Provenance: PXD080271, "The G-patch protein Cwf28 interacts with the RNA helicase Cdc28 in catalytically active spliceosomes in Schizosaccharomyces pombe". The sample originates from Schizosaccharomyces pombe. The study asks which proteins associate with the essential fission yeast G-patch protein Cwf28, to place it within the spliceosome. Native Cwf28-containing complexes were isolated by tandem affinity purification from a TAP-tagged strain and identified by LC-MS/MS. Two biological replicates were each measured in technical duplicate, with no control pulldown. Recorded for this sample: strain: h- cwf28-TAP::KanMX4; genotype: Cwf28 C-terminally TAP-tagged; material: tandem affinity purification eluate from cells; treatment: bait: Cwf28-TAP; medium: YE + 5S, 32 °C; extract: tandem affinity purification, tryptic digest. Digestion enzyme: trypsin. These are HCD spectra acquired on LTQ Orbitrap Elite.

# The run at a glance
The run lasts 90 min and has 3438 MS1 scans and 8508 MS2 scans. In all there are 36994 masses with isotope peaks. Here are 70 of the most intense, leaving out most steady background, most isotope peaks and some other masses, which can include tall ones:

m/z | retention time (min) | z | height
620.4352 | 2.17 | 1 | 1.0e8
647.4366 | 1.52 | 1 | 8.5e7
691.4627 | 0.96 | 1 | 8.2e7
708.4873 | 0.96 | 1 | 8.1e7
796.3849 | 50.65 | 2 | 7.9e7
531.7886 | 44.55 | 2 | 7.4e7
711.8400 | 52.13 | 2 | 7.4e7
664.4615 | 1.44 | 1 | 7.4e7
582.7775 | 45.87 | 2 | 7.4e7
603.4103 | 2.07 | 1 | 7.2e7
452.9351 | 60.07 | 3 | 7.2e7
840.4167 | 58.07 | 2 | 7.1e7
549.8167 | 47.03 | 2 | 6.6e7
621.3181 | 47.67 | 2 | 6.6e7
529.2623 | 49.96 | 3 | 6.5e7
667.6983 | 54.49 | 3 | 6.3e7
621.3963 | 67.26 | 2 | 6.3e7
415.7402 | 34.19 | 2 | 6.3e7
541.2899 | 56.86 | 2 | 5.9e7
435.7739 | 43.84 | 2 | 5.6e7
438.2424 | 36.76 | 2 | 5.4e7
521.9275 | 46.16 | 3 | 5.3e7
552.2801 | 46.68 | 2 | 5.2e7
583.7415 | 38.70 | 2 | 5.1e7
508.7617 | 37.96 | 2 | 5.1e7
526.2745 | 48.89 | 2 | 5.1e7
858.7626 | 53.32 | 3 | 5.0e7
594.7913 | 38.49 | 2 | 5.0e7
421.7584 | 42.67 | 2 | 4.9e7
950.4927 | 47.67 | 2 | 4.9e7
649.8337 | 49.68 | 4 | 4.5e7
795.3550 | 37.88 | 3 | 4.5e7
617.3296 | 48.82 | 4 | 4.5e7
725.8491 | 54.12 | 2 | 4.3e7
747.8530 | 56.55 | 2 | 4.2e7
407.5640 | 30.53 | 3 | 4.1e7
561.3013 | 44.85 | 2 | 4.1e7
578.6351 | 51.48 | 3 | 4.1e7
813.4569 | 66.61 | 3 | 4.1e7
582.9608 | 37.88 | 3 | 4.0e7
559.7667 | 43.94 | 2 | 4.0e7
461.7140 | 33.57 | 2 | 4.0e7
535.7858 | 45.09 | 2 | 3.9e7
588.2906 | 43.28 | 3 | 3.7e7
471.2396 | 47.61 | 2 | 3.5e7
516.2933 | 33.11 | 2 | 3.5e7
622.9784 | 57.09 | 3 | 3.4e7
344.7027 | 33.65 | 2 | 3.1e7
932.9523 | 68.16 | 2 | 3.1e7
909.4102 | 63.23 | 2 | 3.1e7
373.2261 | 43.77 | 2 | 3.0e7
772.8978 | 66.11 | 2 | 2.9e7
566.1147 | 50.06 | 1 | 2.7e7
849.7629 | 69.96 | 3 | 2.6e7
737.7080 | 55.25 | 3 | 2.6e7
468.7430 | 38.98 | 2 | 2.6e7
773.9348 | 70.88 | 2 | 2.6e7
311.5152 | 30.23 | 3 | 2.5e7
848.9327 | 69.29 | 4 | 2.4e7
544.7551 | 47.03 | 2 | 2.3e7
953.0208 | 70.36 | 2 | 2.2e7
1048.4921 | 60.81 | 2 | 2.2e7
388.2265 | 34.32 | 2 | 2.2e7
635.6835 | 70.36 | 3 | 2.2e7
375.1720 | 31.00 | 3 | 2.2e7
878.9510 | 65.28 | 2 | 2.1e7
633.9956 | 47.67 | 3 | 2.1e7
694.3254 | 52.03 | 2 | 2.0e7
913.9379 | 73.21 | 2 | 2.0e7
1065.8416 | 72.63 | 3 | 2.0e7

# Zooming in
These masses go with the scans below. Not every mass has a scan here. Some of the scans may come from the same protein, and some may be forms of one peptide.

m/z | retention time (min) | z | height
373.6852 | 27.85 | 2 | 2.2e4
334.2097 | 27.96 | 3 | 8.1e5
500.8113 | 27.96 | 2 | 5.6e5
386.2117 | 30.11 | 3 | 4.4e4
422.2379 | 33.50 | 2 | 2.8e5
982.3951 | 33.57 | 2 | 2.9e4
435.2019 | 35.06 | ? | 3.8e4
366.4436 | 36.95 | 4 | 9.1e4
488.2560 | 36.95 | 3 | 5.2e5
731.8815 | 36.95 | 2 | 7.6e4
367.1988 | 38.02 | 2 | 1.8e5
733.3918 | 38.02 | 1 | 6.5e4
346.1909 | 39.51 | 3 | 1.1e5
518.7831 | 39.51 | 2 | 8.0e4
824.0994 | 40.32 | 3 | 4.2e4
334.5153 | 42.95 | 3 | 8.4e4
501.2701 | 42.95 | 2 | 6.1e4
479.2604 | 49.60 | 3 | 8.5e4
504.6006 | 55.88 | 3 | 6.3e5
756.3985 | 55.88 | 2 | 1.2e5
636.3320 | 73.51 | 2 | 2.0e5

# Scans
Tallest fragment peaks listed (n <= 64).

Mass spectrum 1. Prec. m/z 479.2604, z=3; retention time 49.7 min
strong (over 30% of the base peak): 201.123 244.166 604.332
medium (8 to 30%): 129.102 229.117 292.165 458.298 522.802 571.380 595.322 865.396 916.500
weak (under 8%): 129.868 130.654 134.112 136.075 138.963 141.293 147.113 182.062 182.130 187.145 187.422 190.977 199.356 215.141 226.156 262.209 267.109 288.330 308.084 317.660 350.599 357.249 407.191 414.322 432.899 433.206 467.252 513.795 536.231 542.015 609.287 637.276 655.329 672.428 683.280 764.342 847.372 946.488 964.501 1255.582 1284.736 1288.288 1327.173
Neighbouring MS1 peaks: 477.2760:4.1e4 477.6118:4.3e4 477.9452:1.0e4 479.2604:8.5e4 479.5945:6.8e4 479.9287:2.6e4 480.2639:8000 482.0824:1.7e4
Sequence: DIYKDETLTIPK
Match confidence: confident
Source protein: Large ribosomal subunit protein uL6A (rpl901, Q10232)
Peak identities:
| m/z | ion |
|---|---|
| 129.102 | y(1)-H2O |
| 136.075 | imm(Y) |
| 147.113 | y(1) |
| 187.145 | int. TL-CO |
| 201.123 | a(2) |
| 215.141 | int. TL |
| 226.156 | y(2)-H2O |
| 229.117 | b(2) |
| 244.166 | y(2) |
| 292.165 | int. YK |
| 357.249 | y(3) |
| 407.191 | int. YKD |
| 433.206 | b(7)++ |
| 458.298 | y(4) |
| 513.795 | y(9)-H2O++ |
| 522.802 | y(9)++ |
| 536.231 | int. YKDE |
| 571.380 | y(5) |
| 595.322 | y(10)-H2O++ |
| 604.332 | y(10)++ |
| 672.428 | y(6) |
| 764.342 | b(6) |
| 847.372 | b(7)-H2O |
| 865.396 | b(7) |
| 916.500 | y(8) |

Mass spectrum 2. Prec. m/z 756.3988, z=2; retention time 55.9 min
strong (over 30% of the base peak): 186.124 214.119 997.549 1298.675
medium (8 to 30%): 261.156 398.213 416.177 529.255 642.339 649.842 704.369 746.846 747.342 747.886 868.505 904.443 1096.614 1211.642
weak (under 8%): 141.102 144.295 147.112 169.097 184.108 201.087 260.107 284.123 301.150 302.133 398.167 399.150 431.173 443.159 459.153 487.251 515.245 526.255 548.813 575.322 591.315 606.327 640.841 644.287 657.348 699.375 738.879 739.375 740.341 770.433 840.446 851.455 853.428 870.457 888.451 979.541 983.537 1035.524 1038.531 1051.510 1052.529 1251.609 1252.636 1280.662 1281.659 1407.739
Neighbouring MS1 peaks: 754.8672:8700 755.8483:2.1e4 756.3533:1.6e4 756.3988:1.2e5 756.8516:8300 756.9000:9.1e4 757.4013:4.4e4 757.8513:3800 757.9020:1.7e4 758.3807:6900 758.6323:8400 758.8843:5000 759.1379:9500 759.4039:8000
Sequence: NVSDVELLLMHNK
Match confidence: confident
Source protein: Large ribosomal subunit protein eL32B (rpl3201, O42935) (or a close relative)
Peak identities:
| m/z | ion |
|---|---|
| 147.112 | y(1) |
| 186.124 | a(2) |
| 214.119 | b(2) |
| 261.156 | y(2) |
| 284.123 | b(3)-NH3 |
| 301.150 | b(3) |
| 302.133 | int. VSD |
| 398.167 | b(4)-H2O |
| 398.213 | y(3) |
| 399.150 | b(4)-NH3 |
| 416.177 | b(4) |
| 487.251 | a(5) |
| 515.245 | b(5) |
| 529.255 | y(4) |
| 548.813 | y(9)++ |
| 606.327 | y(10)++ |
| 640.841 | y(11)-H2O++ |
| 642.339 | y(5) |
| 644.287 | b(6) |
| 649.842 | y(11)++ |
| 699.375 | y(12)++ |
| 740.341 | b(7)-NH3 |
| 747.886 | parent-NH3++ |
| 853.428 | b(8)-NH3 |
| 868.505 | y(7) |
| 870.457 | b(8) |
| 979.541 | y(8)-H2O |
| 983.537 | b(9) |
| 997.549 | y(8) |
| 1096.614 | y(9) |
| 1211.642 | y(10) |
| 1280.662 | y(11)-H2O |
| 1281.659 | y(11)-NH3 |
| 1298.675 | y(11) |

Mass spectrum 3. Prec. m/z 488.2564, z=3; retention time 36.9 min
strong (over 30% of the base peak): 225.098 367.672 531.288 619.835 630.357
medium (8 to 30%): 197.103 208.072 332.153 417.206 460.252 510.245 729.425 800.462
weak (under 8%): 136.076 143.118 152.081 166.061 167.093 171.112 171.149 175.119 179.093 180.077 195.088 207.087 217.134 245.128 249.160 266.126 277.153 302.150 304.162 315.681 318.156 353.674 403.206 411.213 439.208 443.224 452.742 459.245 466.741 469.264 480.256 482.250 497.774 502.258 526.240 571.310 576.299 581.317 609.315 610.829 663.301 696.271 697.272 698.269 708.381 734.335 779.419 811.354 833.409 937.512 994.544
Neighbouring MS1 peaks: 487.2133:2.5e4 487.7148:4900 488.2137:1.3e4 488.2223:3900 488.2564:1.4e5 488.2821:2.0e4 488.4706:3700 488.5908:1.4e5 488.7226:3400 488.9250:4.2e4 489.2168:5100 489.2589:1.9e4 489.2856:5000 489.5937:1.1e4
Sequence: SHPFGHAVVAGVER
Match confidence: confident
Source protein: Large ribosomal subunit protein eL27A (rpl2701, O14388) (or a close relative)
Peak identities:
| m/z | ion |
|---|---|
| 143.118 | int. AV-CO |
| 167.093 | int. GH-CO |
| 171.112 | int. AV |
| 175.119 | y(1) |
| 195.088 | int. GH |
| 197.103 | a(2) |
| 207.087 | b(2)-H2O |
| 217.134 | int. PF-CO |
| 225.098 | b(2) |
| 245.128 | int. PF |
| 266.126 | int. GHA |
| 302.150 | int. PFG |
| 304.162 | y(2) |
| 315.681 | y(6)++ |
| 332.153 | b(6)++ |
| 367.672 | b(7)++ |
| 417.206 | b(8)++ |
| 439.208 | int. HPFG |
| 443.224 | y(4)-NH3 |
| 459.245 | y(13)+++ |
| 460.252 | y(4) |
| 466.741 | b(9)++ |
| 469.264 | y(9)++ |
| 482.250 | parent-H2O+++ |
| 497.774 | y(10)++ |
| 502.258 | b(10)++ |
| 510.245 | int. PFGHA |
| 526.240 | b(5) |
| 531.288 | y(5) |
| 571.310 | y(11)++ |
| 609.315 | int. PFGHAV |
| 610.829 | y(12)-H2O++ |
| 619.835 | y(12)++ |
| 630.357 | y(6) |
| 663.301 | b(6) |
| 729.425 | y(7) |
| 734.335 | b(7) |
| 800.462 | y(8) |
| 833.409 | b(8) |
| 937.512 | y(9) |
| 994.544 | y(10) |

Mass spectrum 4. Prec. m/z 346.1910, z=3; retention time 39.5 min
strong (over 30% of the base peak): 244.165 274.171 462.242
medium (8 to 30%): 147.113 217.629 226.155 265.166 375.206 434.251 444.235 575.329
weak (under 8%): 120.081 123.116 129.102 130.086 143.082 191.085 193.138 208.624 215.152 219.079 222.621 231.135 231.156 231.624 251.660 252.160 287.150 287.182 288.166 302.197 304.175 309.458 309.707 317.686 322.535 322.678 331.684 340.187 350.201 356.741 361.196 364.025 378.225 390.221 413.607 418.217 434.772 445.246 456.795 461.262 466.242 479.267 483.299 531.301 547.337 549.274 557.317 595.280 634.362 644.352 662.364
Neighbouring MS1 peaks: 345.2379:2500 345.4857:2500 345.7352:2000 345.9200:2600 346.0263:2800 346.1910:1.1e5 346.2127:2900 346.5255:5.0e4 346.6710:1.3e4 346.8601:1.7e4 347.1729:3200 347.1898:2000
Sequence: FRGTISMPK
Match confidence: confident
Source protein: Large ribosomal subunit protein eL32B (rpl3201, O42935) (or a close relative)
Peak identities:
| m/z | ion |
|---|---|
| 120.081 | imm(F) |
| 129.102 | y(1)-H2O |
| 130.086 | y(1)-NH3 |
| 147.113 | y(1) |
| 191.085 | int. SM-CO |
| 219.079 | int. SM |
| 222.621 | b(4)-H2O++ |
| 226.155 | y(2)-H2O |
| 231.624 | b(4)++ |
| 244.165 | y(2) |
| 287.150 | b(2)-NH3 |
| 288.166 | b(5)++ |
| 304.175 | b(2) |
| 322.678 | b(6)-H2O++ |
| 331.684 | b(6)++ |
| 340.187 | parent-H2O+++ |
| 361.196 | b(3) |
| 375.206 | y(3) |
| 434.251 | a(4) |
| 444.235 | b(4)-H2O |
| 445.246 | y(8)++ |
| 462.242 | b(4) |
| 547.337 | a(5) |
| 557.317 | b(5)-H2O |
| 575.329 | b(5) |
| 634.362 | a(6) |
| 644.352 | b(6)-H2O |
| 662.364 | b(6) |

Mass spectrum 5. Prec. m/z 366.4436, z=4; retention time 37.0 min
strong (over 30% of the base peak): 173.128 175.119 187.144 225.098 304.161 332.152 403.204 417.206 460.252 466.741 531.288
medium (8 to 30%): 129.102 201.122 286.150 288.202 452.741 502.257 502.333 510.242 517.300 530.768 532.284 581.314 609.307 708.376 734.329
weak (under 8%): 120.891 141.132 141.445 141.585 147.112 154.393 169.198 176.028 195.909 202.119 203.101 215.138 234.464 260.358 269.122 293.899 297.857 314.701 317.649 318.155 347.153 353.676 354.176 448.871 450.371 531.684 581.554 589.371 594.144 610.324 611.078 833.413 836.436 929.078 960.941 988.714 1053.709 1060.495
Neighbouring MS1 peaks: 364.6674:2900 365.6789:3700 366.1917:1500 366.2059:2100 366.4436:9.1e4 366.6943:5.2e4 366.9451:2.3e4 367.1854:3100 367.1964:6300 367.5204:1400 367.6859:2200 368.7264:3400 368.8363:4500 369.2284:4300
The same neutral mass as scan 3, at another charge and at about the same time. Recurring here: that scan's b(8), b(8)++, b(9)++, b(10)++, y(1), y(2), y(4) and y(5).
Sequence: SHPFGHAVVAGVER
Match confidence: confident
Source protein: Large ribosomal subunit protein eL27A (rpl2701, O14388) (or a close relative)
Peak identities:
| m/z | ion |
|---|---|
| 175.119 | y(1) |
| 202.119 | y(3)++ |
| 225.098 | b(2) |
| 286.150 | y(2)-H2O |
| 304.161 | y(2) |
| 332.152 | b(6)++ |
| 417.206 | b(8)++ |
| 460.252 | y(4) |
| 466.741 | b(9)++ |
| 502.257 | b(10)++ |
| 510.242 | int. PFGHA |
| 530.768 | b(11)++ |
| 531.288 | y(5) |
| 734.329 | b(7) |
| 833.413 | b(8) |

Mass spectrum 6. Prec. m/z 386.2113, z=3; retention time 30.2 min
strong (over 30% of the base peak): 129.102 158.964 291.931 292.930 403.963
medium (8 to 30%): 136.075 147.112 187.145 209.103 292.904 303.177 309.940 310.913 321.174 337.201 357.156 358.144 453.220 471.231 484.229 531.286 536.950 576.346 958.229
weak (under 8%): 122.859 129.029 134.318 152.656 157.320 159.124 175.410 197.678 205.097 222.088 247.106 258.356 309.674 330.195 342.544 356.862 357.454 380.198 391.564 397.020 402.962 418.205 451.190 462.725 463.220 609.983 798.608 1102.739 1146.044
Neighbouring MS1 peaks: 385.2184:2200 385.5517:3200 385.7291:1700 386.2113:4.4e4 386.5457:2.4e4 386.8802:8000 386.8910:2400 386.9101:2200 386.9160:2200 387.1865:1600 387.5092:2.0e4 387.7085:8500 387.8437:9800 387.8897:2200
Sequence: not identified

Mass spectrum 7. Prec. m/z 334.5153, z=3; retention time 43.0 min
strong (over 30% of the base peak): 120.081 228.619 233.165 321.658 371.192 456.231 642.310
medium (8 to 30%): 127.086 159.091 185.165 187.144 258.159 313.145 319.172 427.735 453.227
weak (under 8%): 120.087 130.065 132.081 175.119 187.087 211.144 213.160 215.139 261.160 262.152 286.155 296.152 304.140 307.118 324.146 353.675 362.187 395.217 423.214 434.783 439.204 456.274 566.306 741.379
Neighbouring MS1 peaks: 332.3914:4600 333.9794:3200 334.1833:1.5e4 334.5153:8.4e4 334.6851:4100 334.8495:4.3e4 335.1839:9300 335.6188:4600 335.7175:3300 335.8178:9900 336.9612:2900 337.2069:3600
Sequence: FIVWHGSR
Match confidence: confident
Source protein: Large ribosomal subunit protein uL6A (rpl901, Q10232) (or a close relative)
Peak identities:
| m/z | ion |
|---|---|
| 120.081 | imm(F) |
| 159.091 | imm(W) |
| 175.119 | y(1) |
| 185.165 | int. IV-CO |
| 213.160 | int. IV |
| 228.619 | y(4)++ |
| 233.165 | a(2) |
| 258.159 | int. VW-CO |
| 261.160 | b(2) |
| 262.152 | y(2) |
| 286.155 | int. VW |
| 296.152 | int. WH-CO |
| 313.145 | y(5)-NH3++ |
| 319.172 | y(3) |
| 321.658 | y(5)++ |
| 324.146 | int. WH |
| 362.187 | y(6)-H2O++ |
| 371.192 | y(6)++ |
| 423.214 | int. VWH |
| 427.735 | y(7)++ |
| 439.204 | y(4)-NH3 |
| 456.231 | y(4) |
| 642.310 | y(5) |
| 741.379 | y(6) |

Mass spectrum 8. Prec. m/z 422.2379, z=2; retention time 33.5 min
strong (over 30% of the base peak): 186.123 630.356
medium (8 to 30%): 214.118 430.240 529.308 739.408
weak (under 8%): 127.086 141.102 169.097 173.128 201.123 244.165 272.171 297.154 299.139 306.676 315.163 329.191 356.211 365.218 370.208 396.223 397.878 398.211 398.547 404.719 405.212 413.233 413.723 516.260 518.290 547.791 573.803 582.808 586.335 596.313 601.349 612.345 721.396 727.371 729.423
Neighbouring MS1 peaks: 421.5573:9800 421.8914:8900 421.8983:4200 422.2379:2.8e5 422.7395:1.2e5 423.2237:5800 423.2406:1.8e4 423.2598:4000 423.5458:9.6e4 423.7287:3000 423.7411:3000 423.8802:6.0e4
Sequence: NVTVTGPR
Match confidence: confident
Source protein: Large ribosomal subunit protein uL6A (rpl901, Q10232)
Peak identities:
| m/z | ion |
|---|---|
| 173.128 | int. VT-CO |
| 186.123 | a(2) |
| 201.123 | int. VT |
| 214.118 | b(2) |
| 272.171 | y(2) |
| 297.154 | b(3)-H2O |
| 306.676 | y(6)-H2O++ |
| 315.163 | b(3) |
| 329.191 | y(3) |
| 356.211 | y(7)-H2O++ |
| 365.218 | y(7)++ |
| 396.223 | b(4)-H2O |
| 413.233 | parent-H2O++ |
| 413.723 | parent-NH3++ |
| 430.240 | y(4) |
| 529.308 | y(5) |
| 612.345 | y(6)-H2O |
| 630.356 | y(6) |
| 729.423 | y(7) |

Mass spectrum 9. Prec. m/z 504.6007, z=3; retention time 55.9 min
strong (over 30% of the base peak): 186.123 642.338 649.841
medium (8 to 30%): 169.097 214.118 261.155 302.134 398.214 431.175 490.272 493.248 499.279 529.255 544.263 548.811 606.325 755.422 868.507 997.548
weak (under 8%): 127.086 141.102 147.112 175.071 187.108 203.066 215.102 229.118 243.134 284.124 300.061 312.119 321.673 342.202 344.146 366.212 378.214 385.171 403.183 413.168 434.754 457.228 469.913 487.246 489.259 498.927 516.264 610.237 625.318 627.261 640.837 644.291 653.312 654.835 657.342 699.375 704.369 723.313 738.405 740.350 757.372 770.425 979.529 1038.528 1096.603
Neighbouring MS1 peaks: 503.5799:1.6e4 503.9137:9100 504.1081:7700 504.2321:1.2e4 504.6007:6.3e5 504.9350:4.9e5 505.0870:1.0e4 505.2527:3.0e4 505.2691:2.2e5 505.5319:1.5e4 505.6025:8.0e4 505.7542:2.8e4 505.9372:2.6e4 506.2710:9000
Same neutral mass as scan 2, at another charge and at about the same time. Recurring here: scan 2's y(4), y(5), y(7), y(8), y(9)++, y(10)++, y(11)++ and y(12)++.
Sequence: NVSDVELLLMHNK
Match confidence: confident
Source protein: Large ribosomal subunit protein eL32B (rpl3201, O42935) (or a close relative)
Peak identities:
| m/z | ion |
|---|---|
| 147.112 | y(1) |
| 169.097 | int. VS-H2O |
| 175.071 | int. SD-CO |
| 186.123 | a(2) |
| 187.108 | int. VS |
| 203.066 | int. SD |
| 214.118 | b(2) |
| 215.102 | int. DV |
| 229.118 | int. VE |
| 243.134 | int. EL |
| 261.155 | y(2) |
| 284.124 | b(3)-NH3 |
| 302.134 | int. VSD |
| 321.673 | y(5)++ |
| 342.202 | int. VEL |
| 344.146 | int. DVE |
| 378.214 | y(6)++ |
| 398.214 | y(3) |
| 431.175 | int. SDVE |
| 434.754 | y(7)++ |
| 457.228 | int. DVEL |
| 490.272 | y(8)-H2O++ |
| 498.927 | parent-NH3+++ |
| 499.279 | y(8)++ |
| 529.255 | y(4) |
| 548.811 | y(9)++ |
| 606.325 | y(10)++ |
| 625.318 | y(5)-NH3 |
| 627.261 | b(6)-NH3 |
| 640.837 | y(11)-H2O++ |
| 642.338 | y(5) |
| 644.291 | b(6) |
| 649.841 | y(11)++ |
| 699.375 | y(12)++ |
| 740.350 | b(7)-NH3 |
| 755.422 | y(6) |
| 757.372 | b(7) |
| 868.507 | y(7) |
| 979.529 | y(8)-H2O |
| 997.548 | y(8) |

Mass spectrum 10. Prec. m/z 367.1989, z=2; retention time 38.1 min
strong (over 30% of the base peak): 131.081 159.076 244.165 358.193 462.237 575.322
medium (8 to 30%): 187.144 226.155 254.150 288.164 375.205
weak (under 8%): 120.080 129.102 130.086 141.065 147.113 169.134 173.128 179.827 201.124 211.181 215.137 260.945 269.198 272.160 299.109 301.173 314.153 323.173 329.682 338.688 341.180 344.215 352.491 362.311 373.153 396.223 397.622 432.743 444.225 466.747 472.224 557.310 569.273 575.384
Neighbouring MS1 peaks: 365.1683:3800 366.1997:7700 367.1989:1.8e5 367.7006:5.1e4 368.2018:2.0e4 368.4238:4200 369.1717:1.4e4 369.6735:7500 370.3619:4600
Relative to scan 4, this peptide measures about 303.17 Da lighter. Recurring here: scan 4's y(1), y(2) and y(3). Shifted by that mass: scan 4's b(4) to 159.076 (b(2) here), b(5) to 272.160 (b(3) here).
Sequence: GTISMPK
Match confidence: confident
Source protein: Large ribosomal subunit protein eL32B (rpl3201, O42935) (or a close relative)
Peak identities:
| m/z | ion |
|---|---|
| 129.102 | y(1)-H2O |
| 130.086 | y(1)-NH3 |
| 131.081 | a(2) |
| 141.065 | b(2)-H2O |
| 147.113 | y(1) |
| 159.076 | b(2) |
| 173.128 | int. IS-CO |
| 187.144 | int. TI-CO |
| 201.124 | int. IS |
| 215.137 | int. TI |
| 226.155 | y(2)-H2O |
| 244.165 | y(2) |
| 254.150 | b(3)-H2O |
| 272.160 | b(3) |
| 288.164 | y(5)++ |
| 329.682 | y(6)-H2O++ |
| 338.688 | y(6)++ |
| 341.180 | b(4)-H2O |
| 358.193 | parent-H2O++ |
| 375.205 | y(3) |
| 444.225 | y(4)-H2O |
| 462.237 | y(4) |
| 472.224 | b(5)-H2O |
| 557.310 | y(5)-H2O |
| 569.273 | b(6)-H2O |
| 575.322 | y(5) |

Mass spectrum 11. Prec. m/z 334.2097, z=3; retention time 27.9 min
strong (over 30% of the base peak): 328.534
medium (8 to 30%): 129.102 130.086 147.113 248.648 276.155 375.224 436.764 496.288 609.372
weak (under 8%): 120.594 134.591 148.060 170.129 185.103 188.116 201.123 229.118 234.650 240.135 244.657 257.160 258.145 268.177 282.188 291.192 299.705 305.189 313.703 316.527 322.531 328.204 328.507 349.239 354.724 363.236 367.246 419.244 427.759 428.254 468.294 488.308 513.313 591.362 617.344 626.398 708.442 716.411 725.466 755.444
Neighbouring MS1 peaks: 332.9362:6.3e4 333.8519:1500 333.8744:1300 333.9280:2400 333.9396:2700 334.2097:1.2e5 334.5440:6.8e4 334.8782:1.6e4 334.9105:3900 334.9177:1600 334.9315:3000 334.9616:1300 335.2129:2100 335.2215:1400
Sequence: KRVEIVEK
Match confidence: confident
Source protein: Large ribosomal subunit protein eL32B (rpl3201, O42935) (or a close relative)
Peak identities:
| m/z | ion |
|---|---|
| 129.102 | y(1)-H2O |
| 130.086 | y(1)-NH3 |
| 134.591 | b(2)-NH3++ |
| 147.113 | y(1) |
| 188.116 | y(3)++ |
| 201.123 | int. VE-CO |
| 229.118 | int. VE |
| 244.657 | y(4)++ |
| 248.648 | b(4)-NH3++ |
| 257.160 | b(4)++ |
| 258.145 | y(2)-H2O |
| 268.177 | b(2)-NH3 |
| 276.155 | y(2) |
| 305.189 | b(5)-NH3++ |
| 313.703 | b(5)++ |
| 328.204 | parent-H2O+++ |
| 328.534 | parent-NH3+++ |
| 354.724 | b(6)-NH3++ |
| 363.236 | b(6)++ |
| 367.246 | b(3)-NH3 |
| 375.224 | y(3) |
| 419.244 | b(7)-NH3++ |
| 427.759 | b(7)++ |
| 428.254 | y(7)-NH3++ |
| 436.764 | y(7)++ |
| 488.308 | y(4) |
| 496.288 | b(4)-NH3 |
| 513.313 | b(4) |
| 609.372 | b(5)-NH3 |
| 626.398 | b(5) |
| 708.442 | b(6)-NH3 |
| 725.466 | b(6) |

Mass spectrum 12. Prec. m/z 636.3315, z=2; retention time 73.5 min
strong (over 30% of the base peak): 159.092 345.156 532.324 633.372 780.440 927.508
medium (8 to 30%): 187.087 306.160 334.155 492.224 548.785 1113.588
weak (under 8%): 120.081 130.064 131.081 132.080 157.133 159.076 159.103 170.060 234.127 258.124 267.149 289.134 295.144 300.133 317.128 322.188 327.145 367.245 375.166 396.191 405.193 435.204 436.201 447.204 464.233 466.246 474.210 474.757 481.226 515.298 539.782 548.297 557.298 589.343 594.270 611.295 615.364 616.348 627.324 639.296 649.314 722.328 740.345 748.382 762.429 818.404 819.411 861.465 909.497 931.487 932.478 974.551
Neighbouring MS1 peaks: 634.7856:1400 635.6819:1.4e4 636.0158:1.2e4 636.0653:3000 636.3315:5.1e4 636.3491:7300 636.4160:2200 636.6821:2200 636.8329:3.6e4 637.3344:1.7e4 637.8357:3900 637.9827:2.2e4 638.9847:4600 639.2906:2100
Sequence: SAWFFTPLRF
Match confidence: confident
Source protein: Large ribosomal subunit protein eL27A (rpl2701, O14388) (or a close relative)
Peak identities:
| m/z | ion |
|---|---|
| 120.081 | imm(F) |
| 131.081 | a(2) |
| 159.076 | b(2) |
| 159.092 | imm(W) |
| 258.124 | int. AW |
| 267.149 | int. FF-CO |
| 295.144 | int. FF |
| 306.160 | int. WF-CO |
| 322.188 | y(2) |
| 327.145 | b(3)-H2O |
| 334.155 | int. WF |
| 345.156 | b(3) |
| 367.245 | int. PLR |
| 396.191 | int. FFT |
| 405.193 | int. AWF |
| 474.210 | b(4)-H2O |
| 481.226 | int. WFF |
| 492.224 | b(4) |
| 515.298 | y(4)-NH3 |
| 532.324 | y(4) |
| 548.297 | y(8)-H2O++ |
| 548.785 | y(8)-NH3++ |
| 557.298 | y(8)++ |
| 611.295 | a(5) |
| 615.364 | y(5)-H2O |
| 616.348 | y(5)-NH3 |
| 627.324 | parent-H2O++ |
| 633.372 | y(5) |
| 639.296 | b(5) |
| 722.328 | b(6)-H2O |
| 740.345 | b(6) |
| 762.429 | y(6)-H2O |
| 780.440 | y(6) |
| 909.497 | y(7)-H2O |
| 927.508 | y(7) |
| 1113.588 | y(8) |

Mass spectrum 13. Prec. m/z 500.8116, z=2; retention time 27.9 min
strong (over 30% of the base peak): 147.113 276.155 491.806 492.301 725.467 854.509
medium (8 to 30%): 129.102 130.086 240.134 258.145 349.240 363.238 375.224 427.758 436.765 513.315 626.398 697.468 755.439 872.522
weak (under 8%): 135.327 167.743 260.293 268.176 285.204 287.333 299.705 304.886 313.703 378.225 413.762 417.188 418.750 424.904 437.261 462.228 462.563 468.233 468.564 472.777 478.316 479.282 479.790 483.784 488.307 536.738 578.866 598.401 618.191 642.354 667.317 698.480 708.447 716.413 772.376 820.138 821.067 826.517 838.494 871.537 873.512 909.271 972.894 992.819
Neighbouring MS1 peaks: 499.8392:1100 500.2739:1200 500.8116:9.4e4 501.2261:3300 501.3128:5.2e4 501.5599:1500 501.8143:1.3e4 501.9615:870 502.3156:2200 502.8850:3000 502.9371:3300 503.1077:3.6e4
Same neutral mass as scan 11, at another charge and at about the same time. The peaks in common include scan 11's b(6), b(6)++, b(7)++, y(1), y(2), y(3), y(4) and y(7)++.
Sequence: KRVEIVEK
Match confidence: confident
Source protein: Large ribosomal subunit protein eL32B (rpl3201, O42935) (or a close relative)
Peak identities:
| m/z | ion |
|---|---|
| 129.102 | y(1)-H2O |
| 130.086 | y(1)-NH3 |
| 147.113 | y(1) |
| 258.145 | y(2)-H2O |
| 268.176 | b(2)-NH3 |
| 276.155 | y(2) |
| 285.204 | b(2) |
| 313.703 | b(5)++ |
| 363.238 | b(6)++ |
| 375.224 | y(3) |
| 418.750 | b(7)-H2O++ |
| 427.758 | b(7)++ |
| 436.765 | y(7)++ |
| 488.307 | y(4) |
| 491.806 | parent-H2O++ |
| 492.301 | parent-NH3++ |
| 513.315 | b(4) |
| 598.401 | a(5) |
| 626.398 | b(5) |
| 697.468 | a(6) |
| 708.447 | b(6)-NH3 |
| 716.413 | y(6) |
| 725.467 | b(6) |
| 826.517 | a(7) |
| 854.509 | b(7) |
| 872.522 | y(7) |

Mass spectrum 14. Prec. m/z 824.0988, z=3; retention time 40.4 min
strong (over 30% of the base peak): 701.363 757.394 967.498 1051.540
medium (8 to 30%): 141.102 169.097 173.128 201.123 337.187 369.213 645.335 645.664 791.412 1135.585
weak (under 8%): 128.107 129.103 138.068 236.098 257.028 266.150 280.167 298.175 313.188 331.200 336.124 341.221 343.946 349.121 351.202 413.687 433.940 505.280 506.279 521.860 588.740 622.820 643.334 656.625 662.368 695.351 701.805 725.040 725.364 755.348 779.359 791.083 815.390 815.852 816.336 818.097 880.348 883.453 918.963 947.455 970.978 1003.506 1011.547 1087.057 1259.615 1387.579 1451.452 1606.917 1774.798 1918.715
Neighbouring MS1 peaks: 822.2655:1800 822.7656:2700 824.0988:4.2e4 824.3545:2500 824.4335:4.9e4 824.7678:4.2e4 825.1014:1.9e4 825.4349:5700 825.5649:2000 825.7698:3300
Sequence: VTPAPAPAPESEPSKPSIAPSQPSK
Match confidence: probable
Source protein: RNA polymerase II degradation factor 1 (def1, O43024)
Peak identities:
| m/z | ion |
|---|---|
| 129.103 | y(1)-H2O |
| 173.128 | a(2) |
| 201.123 | b(2) |
| 266.150 | int. PAP |
| 280.167 | b(3)-H2O |
| 298.175 | b(3) |
| 313.188 | y(3)-H2O |
| 331.200 | y(3) |
| 337.187 | int. PAPA |
| 341.221 | a(4) |
| 351.202 | b(4)-H2O |
| 369.213 | b(4) |
| 505.280 | int. PAPAPA |
| 506.279 | y(10)++ |
| 643.334 | y(6) |
| 662.368 | y(13)++ |
| 725.040 | y(22)+++ |
| 757.394 | y(23)+++ |
| 818.097 | parent-H2O+++ |
| 883.453 | y(17)++ |
| 918.963 | y(18)++ |
| 967.498 | y(19)++ |
| 1011.547 | y(10) |
| 1051.540 | y(21)++ |
| 1087.057 | y(22)++ |
| 1135.585 | y(23)++ |

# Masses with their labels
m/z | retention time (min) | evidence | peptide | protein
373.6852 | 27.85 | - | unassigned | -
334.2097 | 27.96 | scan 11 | KRVEIVEK | rpl3201 (or a close relative)
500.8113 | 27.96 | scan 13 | KRVEIVEK | rpl3201 (or a close relative)
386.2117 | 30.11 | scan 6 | unassigned | -
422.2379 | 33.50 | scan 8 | NVTVTGPR | rpl901
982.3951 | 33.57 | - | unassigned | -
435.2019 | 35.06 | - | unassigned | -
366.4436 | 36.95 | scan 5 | SHPFGHAVVAGVER | rpl2701 (or a close relative)
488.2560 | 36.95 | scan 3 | SHPFGHAVVAGVER | rpl2701 (or a close relative)
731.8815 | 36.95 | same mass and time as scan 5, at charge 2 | SHPFGHAVVAGVER | rpl2701 (or a close relative)
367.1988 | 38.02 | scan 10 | GTISMPK | rpl3201 (or a close relative)
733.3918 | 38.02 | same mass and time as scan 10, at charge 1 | GTISMPK | rpl3201 (or a close relative)
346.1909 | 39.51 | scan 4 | FRGTISMPK | rpl3201 (or a close relative)
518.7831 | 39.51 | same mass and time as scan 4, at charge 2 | FRGTISMPK | rpl3201 (or a close relative)
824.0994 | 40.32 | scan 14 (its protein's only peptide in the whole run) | VTPAPAPAPESEPSKPSIAPSQPSK | def1 (rests on one peptide)
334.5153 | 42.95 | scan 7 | FIVWHGSR | rpl901 (or a close relative)
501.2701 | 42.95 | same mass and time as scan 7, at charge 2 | FIVWHGSR | rpl901 (or a close relative)
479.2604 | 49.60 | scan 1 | DIYKDETLTIPK | rpl901
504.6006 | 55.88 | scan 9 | NVSDVELLLMHNK | rpl3201 (or a close relative)
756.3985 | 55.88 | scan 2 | NVSDVELLLMHNK | rpl3201 (or a close relative)
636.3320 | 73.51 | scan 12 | SAWFFTPLRF | rpl2701 (or a close relative)

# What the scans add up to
- Scans 1, 7 and 8: 3 peptides of Large ribosomal subunit protein uL6A (rpl901, Q10232). These scans cover residues 4-15, 25-32 and 55-62 of its 190 residues. 1 of the peptides could also come from a close relative.
- Scans 2, 4, 9, 10, 11 and 13: 4 peptides of Large ribosomal subunit protein eL32B (rpl3201, O42935). These scans cover residues 43-51, 75-87 and 101-108 of its 127 residues. Each could also come from a close relative.
- Scans 3, 5 and 12: 2 peptides of Large ribosomal subunit protein eL27A (rpl2701, O14388). These scans cover residues 35-48 and 127-136 of its 136 residues. Each could also come from a close relative.